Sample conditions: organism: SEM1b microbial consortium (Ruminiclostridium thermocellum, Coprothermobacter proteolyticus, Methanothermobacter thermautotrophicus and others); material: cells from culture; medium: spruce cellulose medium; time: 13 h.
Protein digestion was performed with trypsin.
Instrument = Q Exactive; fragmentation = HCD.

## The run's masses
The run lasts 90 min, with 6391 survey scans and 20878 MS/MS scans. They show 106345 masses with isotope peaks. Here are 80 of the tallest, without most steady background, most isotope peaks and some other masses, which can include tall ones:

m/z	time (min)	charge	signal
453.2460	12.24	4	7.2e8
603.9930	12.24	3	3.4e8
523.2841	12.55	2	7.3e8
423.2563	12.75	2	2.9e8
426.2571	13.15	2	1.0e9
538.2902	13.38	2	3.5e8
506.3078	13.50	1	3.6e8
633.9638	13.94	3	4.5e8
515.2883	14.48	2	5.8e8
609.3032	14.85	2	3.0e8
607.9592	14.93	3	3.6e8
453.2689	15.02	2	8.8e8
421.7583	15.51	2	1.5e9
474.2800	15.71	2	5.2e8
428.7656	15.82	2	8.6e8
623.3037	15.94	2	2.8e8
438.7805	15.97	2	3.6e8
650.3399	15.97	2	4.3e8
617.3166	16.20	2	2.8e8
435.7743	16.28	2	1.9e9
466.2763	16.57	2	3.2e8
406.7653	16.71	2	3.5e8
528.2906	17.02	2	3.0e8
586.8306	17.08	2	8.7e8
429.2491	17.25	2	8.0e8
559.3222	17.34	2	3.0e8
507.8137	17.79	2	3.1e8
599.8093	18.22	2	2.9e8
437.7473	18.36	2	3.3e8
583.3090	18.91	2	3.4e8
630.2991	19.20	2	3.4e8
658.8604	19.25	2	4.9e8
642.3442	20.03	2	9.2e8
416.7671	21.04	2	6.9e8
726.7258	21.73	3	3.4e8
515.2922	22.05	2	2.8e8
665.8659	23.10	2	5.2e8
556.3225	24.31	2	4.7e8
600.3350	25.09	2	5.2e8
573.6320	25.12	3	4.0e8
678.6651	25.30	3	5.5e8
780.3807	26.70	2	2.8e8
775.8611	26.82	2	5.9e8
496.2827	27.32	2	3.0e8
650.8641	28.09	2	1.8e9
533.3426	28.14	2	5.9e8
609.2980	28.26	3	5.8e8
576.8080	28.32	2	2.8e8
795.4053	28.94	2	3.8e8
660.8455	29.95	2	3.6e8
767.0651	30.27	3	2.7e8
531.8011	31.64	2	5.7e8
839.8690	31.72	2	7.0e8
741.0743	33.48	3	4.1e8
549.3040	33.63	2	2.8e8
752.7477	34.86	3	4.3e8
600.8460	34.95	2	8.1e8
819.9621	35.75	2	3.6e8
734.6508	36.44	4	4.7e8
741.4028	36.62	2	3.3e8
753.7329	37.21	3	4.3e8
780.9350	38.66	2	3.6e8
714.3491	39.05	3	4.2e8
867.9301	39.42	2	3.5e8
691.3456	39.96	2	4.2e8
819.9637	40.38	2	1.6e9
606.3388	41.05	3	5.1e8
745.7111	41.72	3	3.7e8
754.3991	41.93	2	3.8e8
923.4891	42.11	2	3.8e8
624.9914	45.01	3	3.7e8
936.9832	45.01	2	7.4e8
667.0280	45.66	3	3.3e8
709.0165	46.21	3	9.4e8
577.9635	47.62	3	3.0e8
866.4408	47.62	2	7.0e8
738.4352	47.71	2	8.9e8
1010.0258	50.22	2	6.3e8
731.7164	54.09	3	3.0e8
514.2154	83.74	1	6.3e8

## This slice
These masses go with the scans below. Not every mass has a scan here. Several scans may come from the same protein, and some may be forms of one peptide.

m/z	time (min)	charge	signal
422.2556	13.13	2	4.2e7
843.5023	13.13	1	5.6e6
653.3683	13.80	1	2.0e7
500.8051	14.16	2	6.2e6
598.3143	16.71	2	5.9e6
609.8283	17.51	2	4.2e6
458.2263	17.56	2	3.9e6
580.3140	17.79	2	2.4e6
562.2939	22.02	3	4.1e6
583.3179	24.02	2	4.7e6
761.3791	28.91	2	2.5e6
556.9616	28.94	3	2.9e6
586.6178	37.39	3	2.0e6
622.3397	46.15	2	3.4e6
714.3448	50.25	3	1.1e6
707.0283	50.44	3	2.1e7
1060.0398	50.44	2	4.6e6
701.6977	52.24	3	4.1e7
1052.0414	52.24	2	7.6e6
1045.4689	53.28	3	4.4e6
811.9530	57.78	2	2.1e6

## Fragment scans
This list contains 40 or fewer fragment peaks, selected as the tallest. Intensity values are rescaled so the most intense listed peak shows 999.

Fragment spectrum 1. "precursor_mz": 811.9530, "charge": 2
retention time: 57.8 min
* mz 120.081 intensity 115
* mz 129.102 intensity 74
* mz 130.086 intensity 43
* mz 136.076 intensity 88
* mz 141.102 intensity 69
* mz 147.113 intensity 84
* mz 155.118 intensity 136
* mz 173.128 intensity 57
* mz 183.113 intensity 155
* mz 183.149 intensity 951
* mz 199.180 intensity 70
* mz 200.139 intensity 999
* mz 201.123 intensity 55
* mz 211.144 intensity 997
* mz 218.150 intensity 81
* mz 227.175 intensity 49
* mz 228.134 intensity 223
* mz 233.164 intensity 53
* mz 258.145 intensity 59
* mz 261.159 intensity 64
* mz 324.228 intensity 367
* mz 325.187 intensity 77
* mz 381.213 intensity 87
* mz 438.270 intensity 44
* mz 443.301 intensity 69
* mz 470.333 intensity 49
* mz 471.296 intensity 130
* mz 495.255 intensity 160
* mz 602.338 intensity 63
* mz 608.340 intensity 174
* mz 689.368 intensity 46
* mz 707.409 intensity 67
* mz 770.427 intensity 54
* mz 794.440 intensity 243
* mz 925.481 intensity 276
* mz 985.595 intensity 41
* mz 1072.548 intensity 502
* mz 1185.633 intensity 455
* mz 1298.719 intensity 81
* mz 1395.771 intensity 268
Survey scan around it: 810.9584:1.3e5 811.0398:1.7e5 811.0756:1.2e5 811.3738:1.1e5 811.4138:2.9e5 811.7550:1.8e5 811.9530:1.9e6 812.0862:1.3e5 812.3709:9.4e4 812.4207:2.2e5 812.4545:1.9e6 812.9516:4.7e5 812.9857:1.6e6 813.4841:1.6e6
Marked peaks:
147.113,y1
218.150,y2
381.213,y3
495.255,y4
608.340,y5
707.409,y6
794.440,y7
925.481,y8
1072.548,y9
1185.633,y10
1298.719,y11
1395.771,y12
228.134,b2
325.187,b3
438.270,b4
129.102,y1-H2O
130.086,y1-NH3
201.123,y2-NH3
200.139,a2
183.149,IP-CO internal
199.180,II-CO internal
211.144,IP internal
227.175,II internal
233.164,IF-CO internal
261.159,IF internal
324.228,IPI internal
471.296,PIIF internal
602.338,PIIFM internal
689.368,PIIFMS internal
120.081,immonium F
136.076,immonium Y
Likeliest peptide: NIPIIFMSVLNYAK
Conf.: 99%
Protein: CRISPR-associated protein, TM1812 family (Cthe_3215, A3DKD1, Acetivibrio thermocellus)

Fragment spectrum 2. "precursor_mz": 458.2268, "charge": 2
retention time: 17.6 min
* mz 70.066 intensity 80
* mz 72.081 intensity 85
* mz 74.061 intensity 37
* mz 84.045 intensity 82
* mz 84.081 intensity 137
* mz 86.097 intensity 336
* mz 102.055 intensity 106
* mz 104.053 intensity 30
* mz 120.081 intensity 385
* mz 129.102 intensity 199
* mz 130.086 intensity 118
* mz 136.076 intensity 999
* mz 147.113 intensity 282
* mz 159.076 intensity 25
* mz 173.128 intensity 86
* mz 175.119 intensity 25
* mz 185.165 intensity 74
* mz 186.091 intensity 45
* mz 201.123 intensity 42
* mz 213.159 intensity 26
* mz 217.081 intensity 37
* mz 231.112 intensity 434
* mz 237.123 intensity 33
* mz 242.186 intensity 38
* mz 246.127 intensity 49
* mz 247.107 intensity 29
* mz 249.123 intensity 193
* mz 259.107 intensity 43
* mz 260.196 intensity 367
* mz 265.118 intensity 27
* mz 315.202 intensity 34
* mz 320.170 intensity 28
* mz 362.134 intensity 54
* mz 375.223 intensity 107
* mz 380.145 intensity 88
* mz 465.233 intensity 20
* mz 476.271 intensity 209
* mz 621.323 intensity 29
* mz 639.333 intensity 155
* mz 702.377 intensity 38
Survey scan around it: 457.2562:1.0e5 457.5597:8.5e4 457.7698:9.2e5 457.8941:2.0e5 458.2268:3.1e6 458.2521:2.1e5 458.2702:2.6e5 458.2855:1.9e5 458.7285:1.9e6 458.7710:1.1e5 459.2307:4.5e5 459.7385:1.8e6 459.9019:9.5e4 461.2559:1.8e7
Marked peaks:
147.113,y1
260.196,y2
375.223,y3
476.271,y4
639.333,y5
320.170,y5^2
129.102,y1-H2O
130.086,y1-NH3
242.186,y2-H2O
621.323,y5-H2O
259.107,b2-H2O
102.055,a1
249.123,a2
217.081,TD internal
237.123,YT-CO internal
247.107,YT-H2O internal
265.118,YT internal
362.134,YTD-H2O internal
380.145,YTD internal
74.061,immonium T
84.045,immonium E-H2O
84.081,immonium K-NH3
86.097,immonium L/I
120.081,immonium F
136.076,immonium Y
Likeliest peptide: EFYTDLK
Conf.: 99%
Protein: CRISPR-associated protein, TM1812 family (Cthe_3215, A3DKD1, Acetivibrio thermocellus)

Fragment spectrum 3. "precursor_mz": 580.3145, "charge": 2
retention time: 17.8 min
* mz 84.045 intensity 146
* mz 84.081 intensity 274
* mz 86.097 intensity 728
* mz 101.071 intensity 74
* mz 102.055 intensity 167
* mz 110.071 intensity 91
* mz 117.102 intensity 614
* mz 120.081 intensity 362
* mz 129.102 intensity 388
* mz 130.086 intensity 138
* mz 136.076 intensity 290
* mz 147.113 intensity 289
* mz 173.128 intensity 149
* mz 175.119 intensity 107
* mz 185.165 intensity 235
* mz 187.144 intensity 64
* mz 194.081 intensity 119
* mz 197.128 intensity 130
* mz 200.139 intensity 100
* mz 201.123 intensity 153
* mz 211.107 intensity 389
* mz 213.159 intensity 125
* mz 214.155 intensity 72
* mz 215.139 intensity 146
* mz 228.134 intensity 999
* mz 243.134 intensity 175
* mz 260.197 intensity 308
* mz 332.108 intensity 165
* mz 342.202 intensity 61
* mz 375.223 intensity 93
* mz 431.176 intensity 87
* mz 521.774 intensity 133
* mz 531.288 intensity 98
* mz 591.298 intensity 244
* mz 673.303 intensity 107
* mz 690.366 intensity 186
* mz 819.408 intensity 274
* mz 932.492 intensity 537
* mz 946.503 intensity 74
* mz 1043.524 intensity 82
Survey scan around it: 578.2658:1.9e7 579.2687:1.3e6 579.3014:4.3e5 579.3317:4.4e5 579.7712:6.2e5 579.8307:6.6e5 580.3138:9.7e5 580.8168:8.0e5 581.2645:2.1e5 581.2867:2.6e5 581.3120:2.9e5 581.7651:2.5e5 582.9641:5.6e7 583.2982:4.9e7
Marked peaks:
147.113,y1
260.197,y2
375.223,y3
591.298,y5
690.366,y6
819.408,y7
932.492,y8
228.134,b2
129.102,y1-H2O
130.086,y1-NH3
1043.524,y9-NH3
521.774,y9-H2O^2
211.107,b2-NH3
200.139,a2
215.139,IE-CO internal
243.134,IE internal
332.108,SED internal
342.202,IEV internal
431.176,VSED internal
84.045,immonium E-H2O
84.081,immonium K-NH3
86.097,immonium L/I
101.071,immonium Q
102.055,immonium E
Likeliest peptide: VQIEVSEDIK
Conf.: 99%
Protein: CRISPR-associated protein, TM1812 family (Cthe_3215, A3DKD1, Acetivibrio thermocellus)

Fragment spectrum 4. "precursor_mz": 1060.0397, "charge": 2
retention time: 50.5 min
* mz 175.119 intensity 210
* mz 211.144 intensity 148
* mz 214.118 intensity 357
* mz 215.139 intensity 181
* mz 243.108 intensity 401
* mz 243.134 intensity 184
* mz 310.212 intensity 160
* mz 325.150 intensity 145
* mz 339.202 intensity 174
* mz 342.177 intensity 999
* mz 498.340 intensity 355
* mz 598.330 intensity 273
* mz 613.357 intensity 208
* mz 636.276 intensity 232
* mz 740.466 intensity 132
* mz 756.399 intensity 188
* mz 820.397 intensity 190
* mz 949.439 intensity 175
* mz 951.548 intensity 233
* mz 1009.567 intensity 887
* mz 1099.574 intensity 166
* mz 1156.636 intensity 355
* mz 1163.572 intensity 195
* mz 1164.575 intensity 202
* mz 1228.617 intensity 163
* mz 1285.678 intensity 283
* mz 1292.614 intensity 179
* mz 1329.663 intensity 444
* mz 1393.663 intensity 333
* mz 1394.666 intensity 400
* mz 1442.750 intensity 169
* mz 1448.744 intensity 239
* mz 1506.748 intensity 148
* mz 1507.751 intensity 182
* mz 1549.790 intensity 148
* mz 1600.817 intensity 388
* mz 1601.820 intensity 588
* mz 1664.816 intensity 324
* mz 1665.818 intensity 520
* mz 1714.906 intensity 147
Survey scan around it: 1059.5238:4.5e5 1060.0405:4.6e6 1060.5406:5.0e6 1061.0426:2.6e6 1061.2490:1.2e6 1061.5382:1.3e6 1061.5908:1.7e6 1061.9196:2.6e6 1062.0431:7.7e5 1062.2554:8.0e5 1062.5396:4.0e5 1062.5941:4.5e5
Marked peaks:
175.119,y1
636.276,y5
820.397,y7
949.439,y8
1163.572,y10
1292.614,y11
1393.663,y12
1506.748,y13
1664.816,y15
214.118,b2
342.177,b3
756.399,y7-CH4SO
1099.574,y10-CH4SO
1228.617,y11-CH4SO
1329.663,y12-CH4SO
1442.750,y13-CH4SO
1600.817,y15-CH4SO
325.150,b3-NH3
1164.575,y10 isotope
1394.666,y12 isotope
1507.751,y13 isotope
1601.820,y15-CH4SO isotope
1665.818,y15 isotope
Likeliest peptide: VNQIGTLTETLEAIEM[+15.9949]ANR
Conf.: 99%
Protein: Enolase (eno, L7VLP4, Thermoclostridium stercorarium)

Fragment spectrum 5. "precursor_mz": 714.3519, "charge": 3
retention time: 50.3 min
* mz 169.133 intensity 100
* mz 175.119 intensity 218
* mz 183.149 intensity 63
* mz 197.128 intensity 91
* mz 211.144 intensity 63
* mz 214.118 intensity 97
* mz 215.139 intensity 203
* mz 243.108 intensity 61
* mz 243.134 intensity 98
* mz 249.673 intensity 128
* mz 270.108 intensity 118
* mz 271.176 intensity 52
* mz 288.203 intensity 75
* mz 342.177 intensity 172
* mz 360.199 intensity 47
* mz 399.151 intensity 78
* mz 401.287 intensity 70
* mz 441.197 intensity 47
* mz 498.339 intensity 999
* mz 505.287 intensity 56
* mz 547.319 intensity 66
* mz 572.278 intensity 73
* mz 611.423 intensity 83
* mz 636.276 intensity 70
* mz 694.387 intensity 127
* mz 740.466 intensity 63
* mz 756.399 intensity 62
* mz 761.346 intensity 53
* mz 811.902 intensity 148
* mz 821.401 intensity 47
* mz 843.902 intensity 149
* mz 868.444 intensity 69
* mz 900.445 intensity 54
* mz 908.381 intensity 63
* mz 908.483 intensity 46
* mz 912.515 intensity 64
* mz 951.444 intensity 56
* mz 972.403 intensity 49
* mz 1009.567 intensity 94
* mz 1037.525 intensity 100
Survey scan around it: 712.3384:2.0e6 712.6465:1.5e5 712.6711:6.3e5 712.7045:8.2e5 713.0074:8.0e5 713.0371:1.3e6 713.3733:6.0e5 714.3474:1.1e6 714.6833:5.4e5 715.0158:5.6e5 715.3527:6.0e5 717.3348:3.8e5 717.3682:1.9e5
Marked peaks:
175.119,y1
360.199,y3
636.276,y5
843.902,y15^2
900.445,y16^2
214.118,b2
342.177,b3
572.278,y5-CH4SO
756.399,y7-CH4SO
811.902,y15-CH4SO^2
868.444,y16-CH4SO^2
Likeliest peptide: VNQIGTLTETLEAIEM[+15.9949]ANR + a sodium ion in place of a proton (+21.982 Da) (site open)
Conf.: 40%
Runners-up: none of these - 60%
Protein: Enolase (eno, L7VLP4, Thermoclostridium stercorarium), if the peptide is right

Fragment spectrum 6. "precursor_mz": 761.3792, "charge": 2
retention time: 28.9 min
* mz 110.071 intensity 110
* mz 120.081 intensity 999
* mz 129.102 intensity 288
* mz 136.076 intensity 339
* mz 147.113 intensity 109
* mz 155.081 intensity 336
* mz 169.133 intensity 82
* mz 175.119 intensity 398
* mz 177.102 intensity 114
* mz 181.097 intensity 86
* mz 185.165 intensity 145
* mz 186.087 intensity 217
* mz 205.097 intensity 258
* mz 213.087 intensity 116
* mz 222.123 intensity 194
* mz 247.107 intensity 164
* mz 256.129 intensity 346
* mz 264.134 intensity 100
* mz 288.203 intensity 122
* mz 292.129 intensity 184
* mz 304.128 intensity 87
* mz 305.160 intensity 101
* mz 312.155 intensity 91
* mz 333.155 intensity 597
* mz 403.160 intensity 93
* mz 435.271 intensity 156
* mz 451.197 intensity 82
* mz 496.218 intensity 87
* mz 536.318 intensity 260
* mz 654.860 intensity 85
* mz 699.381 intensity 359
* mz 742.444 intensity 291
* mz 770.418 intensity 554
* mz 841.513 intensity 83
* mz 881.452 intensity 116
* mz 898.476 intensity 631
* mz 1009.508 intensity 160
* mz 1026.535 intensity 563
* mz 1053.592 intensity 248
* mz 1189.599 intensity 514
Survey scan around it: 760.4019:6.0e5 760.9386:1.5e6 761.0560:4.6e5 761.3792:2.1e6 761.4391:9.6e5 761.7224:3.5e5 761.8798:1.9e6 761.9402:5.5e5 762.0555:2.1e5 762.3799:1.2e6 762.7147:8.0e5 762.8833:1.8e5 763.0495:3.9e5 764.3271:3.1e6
Marked peaks:
175.119,y1
288.203,y2
435.271,y3
536.318,y4
699.381,y5
770.418,y6
898.476,y7
1026.535,y8
1189.599,y9
205.097,b2
333.155,b3
496.218,b4
881.452,y7-NH3
1009.508,y8-NH3
177.102,a2
305.160,a3
186.087,GQ internal
264.134,QY-CO internal
292.129,QY internal
120.081,immonium F
136.076,immonium Y
Likeliest peptide: FGQYQQAYTFLR
Conf.: 99%
Protein: CRISPR-associated protein, TM1812 family (Cthe_3215, A3DKD1, Acetivibrio thermocellus)

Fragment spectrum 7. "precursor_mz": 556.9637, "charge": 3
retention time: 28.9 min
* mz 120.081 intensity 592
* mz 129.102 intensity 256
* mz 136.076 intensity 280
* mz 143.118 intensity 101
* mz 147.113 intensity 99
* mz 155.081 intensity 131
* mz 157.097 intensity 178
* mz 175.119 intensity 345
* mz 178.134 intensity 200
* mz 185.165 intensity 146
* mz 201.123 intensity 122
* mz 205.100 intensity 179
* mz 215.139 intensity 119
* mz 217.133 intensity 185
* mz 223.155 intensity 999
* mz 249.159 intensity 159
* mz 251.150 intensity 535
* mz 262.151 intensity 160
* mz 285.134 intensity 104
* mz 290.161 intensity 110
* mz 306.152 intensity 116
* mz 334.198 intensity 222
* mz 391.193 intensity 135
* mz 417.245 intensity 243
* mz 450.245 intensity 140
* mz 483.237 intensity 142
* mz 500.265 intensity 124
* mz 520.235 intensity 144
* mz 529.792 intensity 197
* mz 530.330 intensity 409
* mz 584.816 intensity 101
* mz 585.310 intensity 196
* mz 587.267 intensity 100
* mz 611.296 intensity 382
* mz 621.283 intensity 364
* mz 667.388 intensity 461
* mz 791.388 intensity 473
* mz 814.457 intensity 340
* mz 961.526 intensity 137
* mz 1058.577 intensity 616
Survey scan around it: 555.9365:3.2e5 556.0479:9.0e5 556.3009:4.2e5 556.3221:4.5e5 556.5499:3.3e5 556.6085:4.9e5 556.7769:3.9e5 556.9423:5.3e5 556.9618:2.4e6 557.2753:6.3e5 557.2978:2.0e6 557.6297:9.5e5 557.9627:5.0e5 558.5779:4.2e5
Marked peaks:
175.119,y1
417.245,y3
530.330,y4
667.388,y5
334.198,y5^2
814.457,y6
961.526,y7
1058.577,y8
529.792,y8^2
251.150,b2
483.237,b4
611.296,b5
306.152,b5^2
584.816,y9-H2O^2
585.310,y9-NH3^2
223.155,a2
215.139,IT internal
285.134,FH internal
120.081,immonium F
Likeliest peptide: HITMQPFFHILER
Conf.: 99%
Protein: CRISPR-associated protein, TM1812 family (Cthe_3215, A3DKD1, Acetivibrio thermocellus)

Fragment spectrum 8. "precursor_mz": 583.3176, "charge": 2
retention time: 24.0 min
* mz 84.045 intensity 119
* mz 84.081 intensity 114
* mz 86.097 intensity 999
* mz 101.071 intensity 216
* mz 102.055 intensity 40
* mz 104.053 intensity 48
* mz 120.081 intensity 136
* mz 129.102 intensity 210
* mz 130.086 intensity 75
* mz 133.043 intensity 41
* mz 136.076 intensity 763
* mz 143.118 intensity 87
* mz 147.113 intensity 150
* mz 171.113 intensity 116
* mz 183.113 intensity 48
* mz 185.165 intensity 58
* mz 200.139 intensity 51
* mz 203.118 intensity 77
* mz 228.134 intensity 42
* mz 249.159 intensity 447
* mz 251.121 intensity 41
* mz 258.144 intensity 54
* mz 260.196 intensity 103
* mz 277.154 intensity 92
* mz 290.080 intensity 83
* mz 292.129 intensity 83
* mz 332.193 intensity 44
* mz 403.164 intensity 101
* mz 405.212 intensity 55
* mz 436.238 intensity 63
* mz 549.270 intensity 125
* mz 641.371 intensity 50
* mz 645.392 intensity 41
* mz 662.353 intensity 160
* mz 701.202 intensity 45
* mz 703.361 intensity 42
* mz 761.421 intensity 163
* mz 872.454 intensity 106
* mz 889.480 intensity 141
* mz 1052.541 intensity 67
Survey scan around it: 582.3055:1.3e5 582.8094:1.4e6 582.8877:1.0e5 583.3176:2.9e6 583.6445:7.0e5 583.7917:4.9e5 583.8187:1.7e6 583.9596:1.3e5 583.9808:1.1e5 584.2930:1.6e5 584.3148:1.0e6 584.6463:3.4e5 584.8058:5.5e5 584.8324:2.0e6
Marked peaks:
147.113,y1
260.196,y2
549.270,y4
662.353,y5
761.421,y6
889.480,y7
1052.541,y8
277.154,b2
405.212,b3
129.102,y1-H2O
130.086,y1-NH3
872.454,y7-NH3
436.238,y7-H2O^2
249.159,a2
200.139,QV-CO internal
228.134,QV internal
290.080,C[+57.0215]E internal
292.129,YQ internal
403.164,LC[+57.0215]E internal
84.045,immonium E-H2O
84.081,immonium K-NH3
86.097,immonium L/I
101.071,immonium Q
102.055,immonium E
133.043,immonium C(cam)
136.076,immonium Y
Likeliest peptide: LYQVLC[+57.0215]EIK
Conf.: 99%
Protein: CRISPR-associated protein, TM1812 family (Cthe_3215, A3DKD1, Acetivibrio thermocellus)

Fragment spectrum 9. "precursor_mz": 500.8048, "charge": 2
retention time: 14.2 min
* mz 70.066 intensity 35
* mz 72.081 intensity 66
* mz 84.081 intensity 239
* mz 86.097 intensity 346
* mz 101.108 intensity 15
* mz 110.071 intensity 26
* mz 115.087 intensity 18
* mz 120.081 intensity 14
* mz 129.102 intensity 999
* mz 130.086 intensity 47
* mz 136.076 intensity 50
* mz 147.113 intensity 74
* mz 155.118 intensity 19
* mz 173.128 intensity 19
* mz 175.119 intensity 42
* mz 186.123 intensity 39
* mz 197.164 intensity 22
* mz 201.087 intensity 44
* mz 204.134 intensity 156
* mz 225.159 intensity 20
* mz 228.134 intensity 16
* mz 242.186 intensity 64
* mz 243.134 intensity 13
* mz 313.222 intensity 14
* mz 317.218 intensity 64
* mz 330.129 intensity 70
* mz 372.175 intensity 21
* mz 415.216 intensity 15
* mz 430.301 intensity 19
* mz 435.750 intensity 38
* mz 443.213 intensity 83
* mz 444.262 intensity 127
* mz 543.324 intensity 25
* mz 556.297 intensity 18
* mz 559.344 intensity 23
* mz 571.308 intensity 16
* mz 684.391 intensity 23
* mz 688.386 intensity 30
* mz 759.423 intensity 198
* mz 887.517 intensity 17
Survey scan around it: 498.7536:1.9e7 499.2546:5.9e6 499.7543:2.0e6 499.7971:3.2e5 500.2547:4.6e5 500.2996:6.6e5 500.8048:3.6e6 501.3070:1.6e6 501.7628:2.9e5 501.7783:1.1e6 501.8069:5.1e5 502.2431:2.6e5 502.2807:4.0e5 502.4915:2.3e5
Marked peaks:
147.113,y1
204.134,y2
317.218,y3
430.301,y4
559.344,y5
688.386,y6
759.423,y7
887.517,y8
444.262,y8^2
242.186,b2
313.222,b3
571.308,b5
684.391,b6
129.102,y1-H2O
130.086,y1-NH3
186.123,y2-H2O
435.750,y8-NH3^2
225.159,b2-NH3
201.087,AE internal
243.134,EL internal
330.129,AEE internal
372.175,EEL internal
443.213,AEEL internal
84.081,immonium K-NH3
86.097,immonium L/I
101.108,immonium K
Likeliest peptide: LKAEELIGK
Conf.: 99%
Protein: CRISPR-associated protein, TM1812 family (Cthe_3215, A3DKD1, Acetivibrio thermocellus)

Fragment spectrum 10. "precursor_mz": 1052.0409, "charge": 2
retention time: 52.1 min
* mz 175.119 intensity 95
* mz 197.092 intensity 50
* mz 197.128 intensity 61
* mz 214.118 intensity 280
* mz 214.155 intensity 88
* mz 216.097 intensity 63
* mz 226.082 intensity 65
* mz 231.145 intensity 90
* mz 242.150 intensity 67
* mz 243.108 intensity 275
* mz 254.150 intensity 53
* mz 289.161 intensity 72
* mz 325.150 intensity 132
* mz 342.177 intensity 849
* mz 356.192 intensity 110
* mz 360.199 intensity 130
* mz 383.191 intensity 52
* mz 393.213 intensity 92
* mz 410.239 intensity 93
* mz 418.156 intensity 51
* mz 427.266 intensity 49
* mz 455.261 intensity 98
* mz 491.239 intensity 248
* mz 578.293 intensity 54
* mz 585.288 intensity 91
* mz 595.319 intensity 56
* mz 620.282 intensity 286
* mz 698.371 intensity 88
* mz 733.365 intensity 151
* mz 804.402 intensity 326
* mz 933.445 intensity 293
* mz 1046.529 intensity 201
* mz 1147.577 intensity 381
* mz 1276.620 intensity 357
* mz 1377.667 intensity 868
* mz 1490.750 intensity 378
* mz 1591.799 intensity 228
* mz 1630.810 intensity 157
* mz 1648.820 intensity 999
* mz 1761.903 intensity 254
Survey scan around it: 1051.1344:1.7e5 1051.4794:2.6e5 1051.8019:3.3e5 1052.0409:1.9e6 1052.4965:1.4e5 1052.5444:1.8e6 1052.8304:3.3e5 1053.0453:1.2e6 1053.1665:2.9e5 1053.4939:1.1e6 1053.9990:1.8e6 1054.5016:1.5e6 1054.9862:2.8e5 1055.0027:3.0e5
Compared with scan 4, this peptide measures about 16.00 Da lighter. The peaks in common include that scan's b2, b3 and y1. Shifted by that mass: that scan's y5 to 620.282, y7 to 804.402, y8 to 933.445, y10 to 1147.577, y11 to 1276.620.
Marked peaks:
175.119,y1
289.161,y2
360.199,y3
491.239,y4
620.282,y5
733.365,y6
804.402,y7
933.445,y8
1046.529,y9
1147.577,y10
1276.620,y11
1377.667,y12
1490.750,y13
1591.799,y14
1648.820,y15
1761.903,y16
214.118,b2
342.177,b3
455.261,b4
1630.810,y15-H2O
197.092,b2-NH3
325.150,b3-NH3
595.319,b6-H2O
427.266,a4
214.155,QI-CO internal
242.150,QI internal
243.108,NQ internal
356.192,NQI internal
Likeliest peptide: VNQIGTLTETLEAIEMANR
Conf.: 99%
Protein: Enolase (eno, L7VLP4, Thermoclostridium stercorarium)

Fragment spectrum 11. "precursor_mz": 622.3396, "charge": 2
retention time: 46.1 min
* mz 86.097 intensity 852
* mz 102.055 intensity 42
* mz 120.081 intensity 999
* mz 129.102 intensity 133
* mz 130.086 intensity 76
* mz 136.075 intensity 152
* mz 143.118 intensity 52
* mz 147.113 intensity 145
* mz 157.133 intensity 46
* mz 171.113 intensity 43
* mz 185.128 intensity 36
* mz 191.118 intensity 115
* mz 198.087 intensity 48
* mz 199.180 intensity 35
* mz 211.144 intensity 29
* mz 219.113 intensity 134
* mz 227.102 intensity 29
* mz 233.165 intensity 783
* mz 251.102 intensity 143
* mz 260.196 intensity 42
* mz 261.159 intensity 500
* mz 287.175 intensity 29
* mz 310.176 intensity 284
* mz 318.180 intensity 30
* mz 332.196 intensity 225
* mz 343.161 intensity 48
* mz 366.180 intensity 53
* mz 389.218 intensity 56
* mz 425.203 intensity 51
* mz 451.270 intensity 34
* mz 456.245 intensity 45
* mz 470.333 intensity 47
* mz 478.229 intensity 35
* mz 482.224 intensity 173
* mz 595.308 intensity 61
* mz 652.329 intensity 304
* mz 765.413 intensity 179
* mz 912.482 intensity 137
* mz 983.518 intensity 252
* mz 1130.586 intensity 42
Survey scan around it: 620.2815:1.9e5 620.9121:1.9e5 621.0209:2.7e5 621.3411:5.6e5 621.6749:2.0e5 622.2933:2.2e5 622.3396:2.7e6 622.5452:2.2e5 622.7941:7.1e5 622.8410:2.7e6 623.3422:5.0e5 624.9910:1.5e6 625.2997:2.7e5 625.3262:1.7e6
Marked peaks:
147.113,y1
310.176,y2
425.203,y3
482.224,y4
595.308,y5
652.329,y6
765.413,y7
912.482,y8
983.518,y9
1130.586,y10
261.159,b2
332.196,b3
129.102,y1-H2O
130.086,y1-NH3
233.165,a2
143.118,LG-CO internal
171.113,LG internal
191.118,FA-CO internal
219.113,FA internal
318.180,FLG internal
343.161,GIGD internal
366.180,FAF internal
389.218,AFLG internal
86.097,immonium L/I
120.081,immonium F
136.075,immonium Y
Likeliest peptide: LFAFLGIGDYK
Conf.: 99%
Protein: CRISPR-associated protein, TM1812 family (Cthe_3215, A3DKD1, Acetivibrio thermocellus)

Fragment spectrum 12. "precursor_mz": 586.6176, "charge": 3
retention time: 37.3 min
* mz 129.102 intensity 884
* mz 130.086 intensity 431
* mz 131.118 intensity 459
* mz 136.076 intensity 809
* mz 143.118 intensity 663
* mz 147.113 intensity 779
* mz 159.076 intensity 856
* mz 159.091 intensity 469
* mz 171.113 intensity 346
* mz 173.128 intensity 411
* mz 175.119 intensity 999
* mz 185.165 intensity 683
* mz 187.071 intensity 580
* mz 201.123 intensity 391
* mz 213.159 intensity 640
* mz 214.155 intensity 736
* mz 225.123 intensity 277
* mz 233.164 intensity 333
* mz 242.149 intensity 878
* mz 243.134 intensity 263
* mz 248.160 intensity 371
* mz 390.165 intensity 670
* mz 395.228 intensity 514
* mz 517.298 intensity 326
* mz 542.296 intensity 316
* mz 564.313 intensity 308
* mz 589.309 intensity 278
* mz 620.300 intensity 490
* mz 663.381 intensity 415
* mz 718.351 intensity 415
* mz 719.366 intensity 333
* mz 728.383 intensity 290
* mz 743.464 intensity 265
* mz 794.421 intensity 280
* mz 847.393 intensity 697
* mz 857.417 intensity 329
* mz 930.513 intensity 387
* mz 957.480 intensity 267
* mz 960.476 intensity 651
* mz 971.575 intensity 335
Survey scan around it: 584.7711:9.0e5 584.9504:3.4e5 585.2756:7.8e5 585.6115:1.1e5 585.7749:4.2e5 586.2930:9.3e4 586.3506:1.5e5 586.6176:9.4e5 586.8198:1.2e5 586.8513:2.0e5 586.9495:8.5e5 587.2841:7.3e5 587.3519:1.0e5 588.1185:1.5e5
Marked peaks:
175.119,y1
620.300,y5
719.366,y6
242.149,b2
225.123,b2-NH3
214.155,a2
Likeliest peptide: IQLVGDDLFVTNTER and a calcium ion in place of two protons (+37.947 Da), position not fixed by the fragments
Conf.: 40%
Runners-up: none of these - 60%
Protein: Enolase (eno, L7VLP4, Thermoclostridium stercorarium), if the peptide is right

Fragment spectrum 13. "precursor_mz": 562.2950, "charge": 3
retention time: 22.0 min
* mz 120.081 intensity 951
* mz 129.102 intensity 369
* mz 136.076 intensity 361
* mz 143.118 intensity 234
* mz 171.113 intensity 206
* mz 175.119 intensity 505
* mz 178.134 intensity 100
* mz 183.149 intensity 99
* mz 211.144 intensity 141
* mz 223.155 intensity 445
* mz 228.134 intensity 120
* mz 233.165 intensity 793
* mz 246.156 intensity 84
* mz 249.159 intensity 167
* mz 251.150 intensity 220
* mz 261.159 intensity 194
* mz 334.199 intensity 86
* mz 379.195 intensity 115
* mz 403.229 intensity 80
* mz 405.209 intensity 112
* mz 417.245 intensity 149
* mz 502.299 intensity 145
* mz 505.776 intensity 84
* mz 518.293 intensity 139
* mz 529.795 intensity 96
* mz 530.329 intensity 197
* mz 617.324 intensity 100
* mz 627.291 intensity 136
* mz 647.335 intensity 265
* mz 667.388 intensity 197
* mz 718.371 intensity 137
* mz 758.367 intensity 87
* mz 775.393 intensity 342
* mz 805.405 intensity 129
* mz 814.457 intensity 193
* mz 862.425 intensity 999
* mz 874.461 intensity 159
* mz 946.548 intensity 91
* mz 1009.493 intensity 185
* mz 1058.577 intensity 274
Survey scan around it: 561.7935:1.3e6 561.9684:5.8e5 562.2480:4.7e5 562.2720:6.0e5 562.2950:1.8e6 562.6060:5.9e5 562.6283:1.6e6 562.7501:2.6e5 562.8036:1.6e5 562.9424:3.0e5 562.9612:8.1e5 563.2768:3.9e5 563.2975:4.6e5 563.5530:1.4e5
Relative to scan 7, the neutral mass is about 15.99 Da heavier. Recurring here: that scan's y1, y3, y4, y5, y5^2, y6, y8 and y8^2. Shifted by that mass: that scan's b5 to 627.291.
Marked peaks:
175.119,y1
417.245,y3
530.329,y4
667.388,y5
334.199,y5^2
814.457,y6
1058.577,y8
529.795,y8^2
251.150,b2
627.291,b5
223.155,a2
120.081,immonium F
Likeliest peptide: HITM[+15.9949]QPFFHILER
Conf.: 99%
Protein: CRISPR-associated protein, TM1812 family (Cthe_3215, A3DKD1, Acetivibrio thermocellus)

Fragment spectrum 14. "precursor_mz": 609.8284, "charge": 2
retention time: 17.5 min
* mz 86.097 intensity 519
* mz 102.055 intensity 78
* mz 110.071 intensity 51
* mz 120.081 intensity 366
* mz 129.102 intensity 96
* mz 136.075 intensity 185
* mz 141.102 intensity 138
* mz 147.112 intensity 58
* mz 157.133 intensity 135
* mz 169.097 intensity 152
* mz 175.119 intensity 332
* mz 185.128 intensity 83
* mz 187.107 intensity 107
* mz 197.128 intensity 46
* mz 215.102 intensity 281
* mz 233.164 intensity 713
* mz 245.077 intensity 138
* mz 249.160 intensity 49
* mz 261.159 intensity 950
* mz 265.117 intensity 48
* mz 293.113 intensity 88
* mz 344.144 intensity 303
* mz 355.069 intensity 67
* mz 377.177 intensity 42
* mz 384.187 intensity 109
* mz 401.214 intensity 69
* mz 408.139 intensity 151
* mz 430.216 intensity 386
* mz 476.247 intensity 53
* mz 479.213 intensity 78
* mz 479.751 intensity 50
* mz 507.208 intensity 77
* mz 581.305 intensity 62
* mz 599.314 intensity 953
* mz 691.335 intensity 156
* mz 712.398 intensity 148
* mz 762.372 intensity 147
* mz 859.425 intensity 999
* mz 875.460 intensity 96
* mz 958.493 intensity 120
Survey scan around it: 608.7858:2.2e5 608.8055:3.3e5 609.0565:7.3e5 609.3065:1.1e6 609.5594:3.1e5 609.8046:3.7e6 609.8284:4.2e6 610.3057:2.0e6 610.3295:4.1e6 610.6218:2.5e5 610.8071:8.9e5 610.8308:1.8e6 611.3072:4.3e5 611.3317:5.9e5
Marked peaks:
175.119,y1
377.177,y3
476.247,y4
691.335,y6
762.372,y7
859.425,y8
430.216,y8^2
958.493,y9
479.751,y9^2
261.159,b2
233.164,a2
141.102,PA-CO internal
169.097,PA internal
187.107,VS internal
197.128,VP internal
384.187,PASQ internal
86.097,immonium L/I
120.081,immonium F
Likeliest peptide: IFVPASQVSDR
Conf.: 99%
Protein: 4-hydroxy-3-methylbut-2-enyl diphosphate reductase (ispH, A3DDC0, Acetivibrio thermocellus)

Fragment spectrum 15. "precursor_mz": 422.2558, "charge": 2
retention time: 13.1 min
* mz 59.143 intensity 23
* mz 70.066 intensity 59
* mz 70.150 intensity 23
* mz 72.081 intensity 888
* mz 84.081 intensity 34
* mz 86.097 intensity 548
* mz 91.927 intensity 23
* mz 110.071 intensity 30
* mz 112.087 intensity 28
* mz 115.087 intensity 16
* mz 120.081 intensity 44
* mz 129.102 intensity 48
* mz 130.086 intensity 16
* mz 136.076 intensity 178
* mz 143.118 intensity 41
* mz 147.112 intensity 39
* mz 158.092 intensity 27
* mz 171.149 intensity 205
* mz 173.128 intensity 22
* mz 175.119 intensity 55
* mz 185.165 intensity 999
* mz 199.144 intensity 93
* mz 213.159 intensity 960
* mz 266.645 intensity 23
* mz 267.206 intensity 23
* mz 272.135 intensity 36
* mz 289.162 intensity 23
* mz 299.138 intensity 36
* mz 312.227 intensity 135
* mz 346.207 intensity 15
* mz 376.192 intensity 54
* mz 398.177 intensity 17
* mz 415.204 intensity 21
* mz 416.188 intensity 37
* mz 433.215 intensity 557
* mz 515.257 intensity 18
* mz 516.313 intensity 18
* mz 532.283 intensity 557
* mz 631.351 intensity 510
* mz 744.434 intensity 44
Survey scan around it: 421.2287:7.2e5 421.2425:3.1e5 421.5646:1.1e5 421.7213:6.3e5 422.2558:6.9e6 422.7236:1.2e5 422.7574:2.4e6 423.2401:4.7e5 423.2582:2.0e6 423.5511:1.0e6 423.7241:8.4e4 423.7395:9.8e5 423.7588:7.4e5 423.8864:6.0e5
Marked peaks:
175.119,y1
289.162,y3
376.192,y4
433.215,y5
532.283,y6
266.645,y6^2
631.351,y7
744.434,y8
213.159,b2
312.227,b3
158.092,y1-NH3
272.135,y3-NH3
415.204,y5-H2O
416.188,y5-NH3
515.257,y6-NH3
185.165,a2
171.149,VV-CO internal
199.144,VV internal
72.081,immonium V
86.097,immonium L/I
112.087,immonium R-NH3
Likeliest peptide: VLVVGSGGR
Conf.: 99%
Protein: Phosphoribosylamine--glycine ligase (purD, A3DEU8, Acetivibrio thermocellus)

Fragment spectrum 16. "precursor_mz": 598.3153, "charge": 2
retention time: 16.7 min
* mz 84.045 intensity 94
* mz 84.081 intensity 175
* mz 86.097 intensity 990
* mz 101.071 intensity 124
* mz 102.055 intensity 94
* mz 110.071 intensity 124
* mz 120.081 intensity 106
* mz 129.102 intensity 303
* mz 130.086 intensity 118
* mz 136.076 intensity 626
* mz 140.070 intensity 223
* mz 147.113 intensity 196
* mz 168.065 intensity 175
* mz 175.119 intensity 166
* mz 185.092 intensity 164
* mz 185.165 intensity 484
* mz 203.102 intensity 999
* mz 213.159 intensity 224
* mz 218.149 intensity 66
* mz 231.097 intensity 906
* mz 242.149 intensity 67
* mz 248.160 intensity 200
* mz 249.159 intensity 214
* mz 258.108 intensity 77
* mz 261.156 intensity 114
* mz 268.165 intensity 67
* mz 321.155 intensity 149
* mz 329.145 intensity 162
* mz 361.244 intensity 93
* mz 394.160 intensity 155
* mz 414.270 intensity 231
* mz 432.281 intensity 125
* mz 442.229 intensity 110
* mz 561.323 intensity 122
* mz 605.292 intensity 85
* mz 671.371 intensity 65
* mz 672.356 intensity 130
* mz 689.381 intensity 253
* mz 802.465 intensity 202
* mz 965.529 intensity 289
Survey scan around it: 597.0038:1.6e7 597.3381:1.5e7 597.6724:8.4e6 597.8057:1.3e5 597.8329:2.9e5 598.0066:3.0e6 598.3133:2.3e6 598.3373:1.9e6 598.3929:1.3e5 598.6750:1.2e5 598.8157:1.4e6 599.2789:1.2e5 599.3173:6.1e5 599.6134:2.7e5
Marked peaks:
147.113,y1
248.160,y2
361.244,y3
432.281,y4
561.323,y5
689.381,y6
802.465,y7
965.529,y8
231.097,b2
394.160,b3
129.102,y1-H2O
130.086,y1-NH3
414.270,y4-H2O
671.371,y6-H2O
672.356,y6-NH3
203.102,a2
242.149,IQ internal
258.108,QE internal
329.145,QEA internal
442.229,IQEA internal
84.045,immonium E-H2O
84.081,immonium K-NH3
86.097,immonium L/I
101.071,immonium Q
102.055,immonium E
136.076,immonium Y
Likeliest peptide: TEYIQEAITK
Conf.: 99%
Protein: CRISPR-associated protein, TM1812 family (Cthe_3215, A3DKD1, Acetivibrio thermocellus)

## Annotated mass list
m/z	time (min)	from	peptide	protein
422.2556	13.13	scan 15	VLVVGSGGR	purD
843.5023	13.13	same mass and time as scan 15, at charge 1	VLVVGSGGR	purD
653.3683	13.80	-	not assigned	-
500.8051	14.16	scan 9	LKAEELIGK	CRISPR-associated protein, TM1812 family (A3DKD1)
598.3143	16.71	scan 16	TEYIQEAITK	CRISPR-associated protein, TM1812 family (A3DKD1)
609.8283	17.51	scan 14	IFVPASQVSDR	ispH
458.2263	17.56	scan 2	EFYTDLK	CRISPR-associated protein, TM1812 family (A3DKD1)
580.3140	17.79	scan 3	VQIEVSEDIK	CRISPR-associated protein, TM1812 family (A3DKD1)
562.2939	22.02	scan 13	HITM[+15.9949]QPFFHILER	CRISPR-associated protein, TM1812 family (A3DKD1)
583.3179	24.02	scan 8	LYQVLC[+57.0215]EIK	CRISPR-associated protein, TM1812 family (A3DKD1)
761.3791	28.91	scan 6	FGQYQQAYTFLR	CRISPR-associated protein, TM1812 family (A3DKD1)
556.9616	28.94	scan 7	HITMQPFFHILER	CRISPR-associated protein, TM1812 family (A3DKD1)
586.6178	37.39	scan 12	IQLVGDDLFVTNTER + a calcium ion in place of two protons (+37.947 Da) (site open) (only a guess)	eno, if the peptide is right
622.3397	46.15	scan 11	LFAFLGIGDYK	CRISPR-associated protein, TM1812 family (A3DKD1)
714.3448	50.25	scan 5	VNQIGTLTETLEAIEM[+15.9949]ANR with a sodium ion in place of a proton (+21.982 Da); the site is not settled (only a guess)	eno, if the peptide is right
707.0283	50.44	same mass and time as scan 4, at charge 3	VNQIGTLTETLEAIEM[+15.9949]ANR	eno
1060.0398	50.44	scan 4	VNQIGTLTETLEAIEM[+15.9949]ANR	eno
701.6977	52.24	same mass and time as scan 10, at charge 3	VNQIGTLTETLEAIEMANR	eno
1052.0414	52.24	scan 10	VNQIGTLTETLEAIEMANR	eno
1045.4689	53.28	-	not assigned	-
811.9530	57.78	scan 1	NIPIIFMSVLNYAK	CRISPR-associated protein, TM1812 family (A3DKD1)

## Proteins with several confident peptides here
- Scans 1, 2, 3, 6, 7, 8, 9, 11, 13 and 16: 9 peptides of CRISPR-associated protein, TM1812 family (Cthe_3215, A3DKD1, Acetivibrio thermocellus). These scans cover residues 5-15, 30-39, 121-134, 221-227, 241-249, 256-268, 295-306, 329-337 and 346-355 of its 416 residues.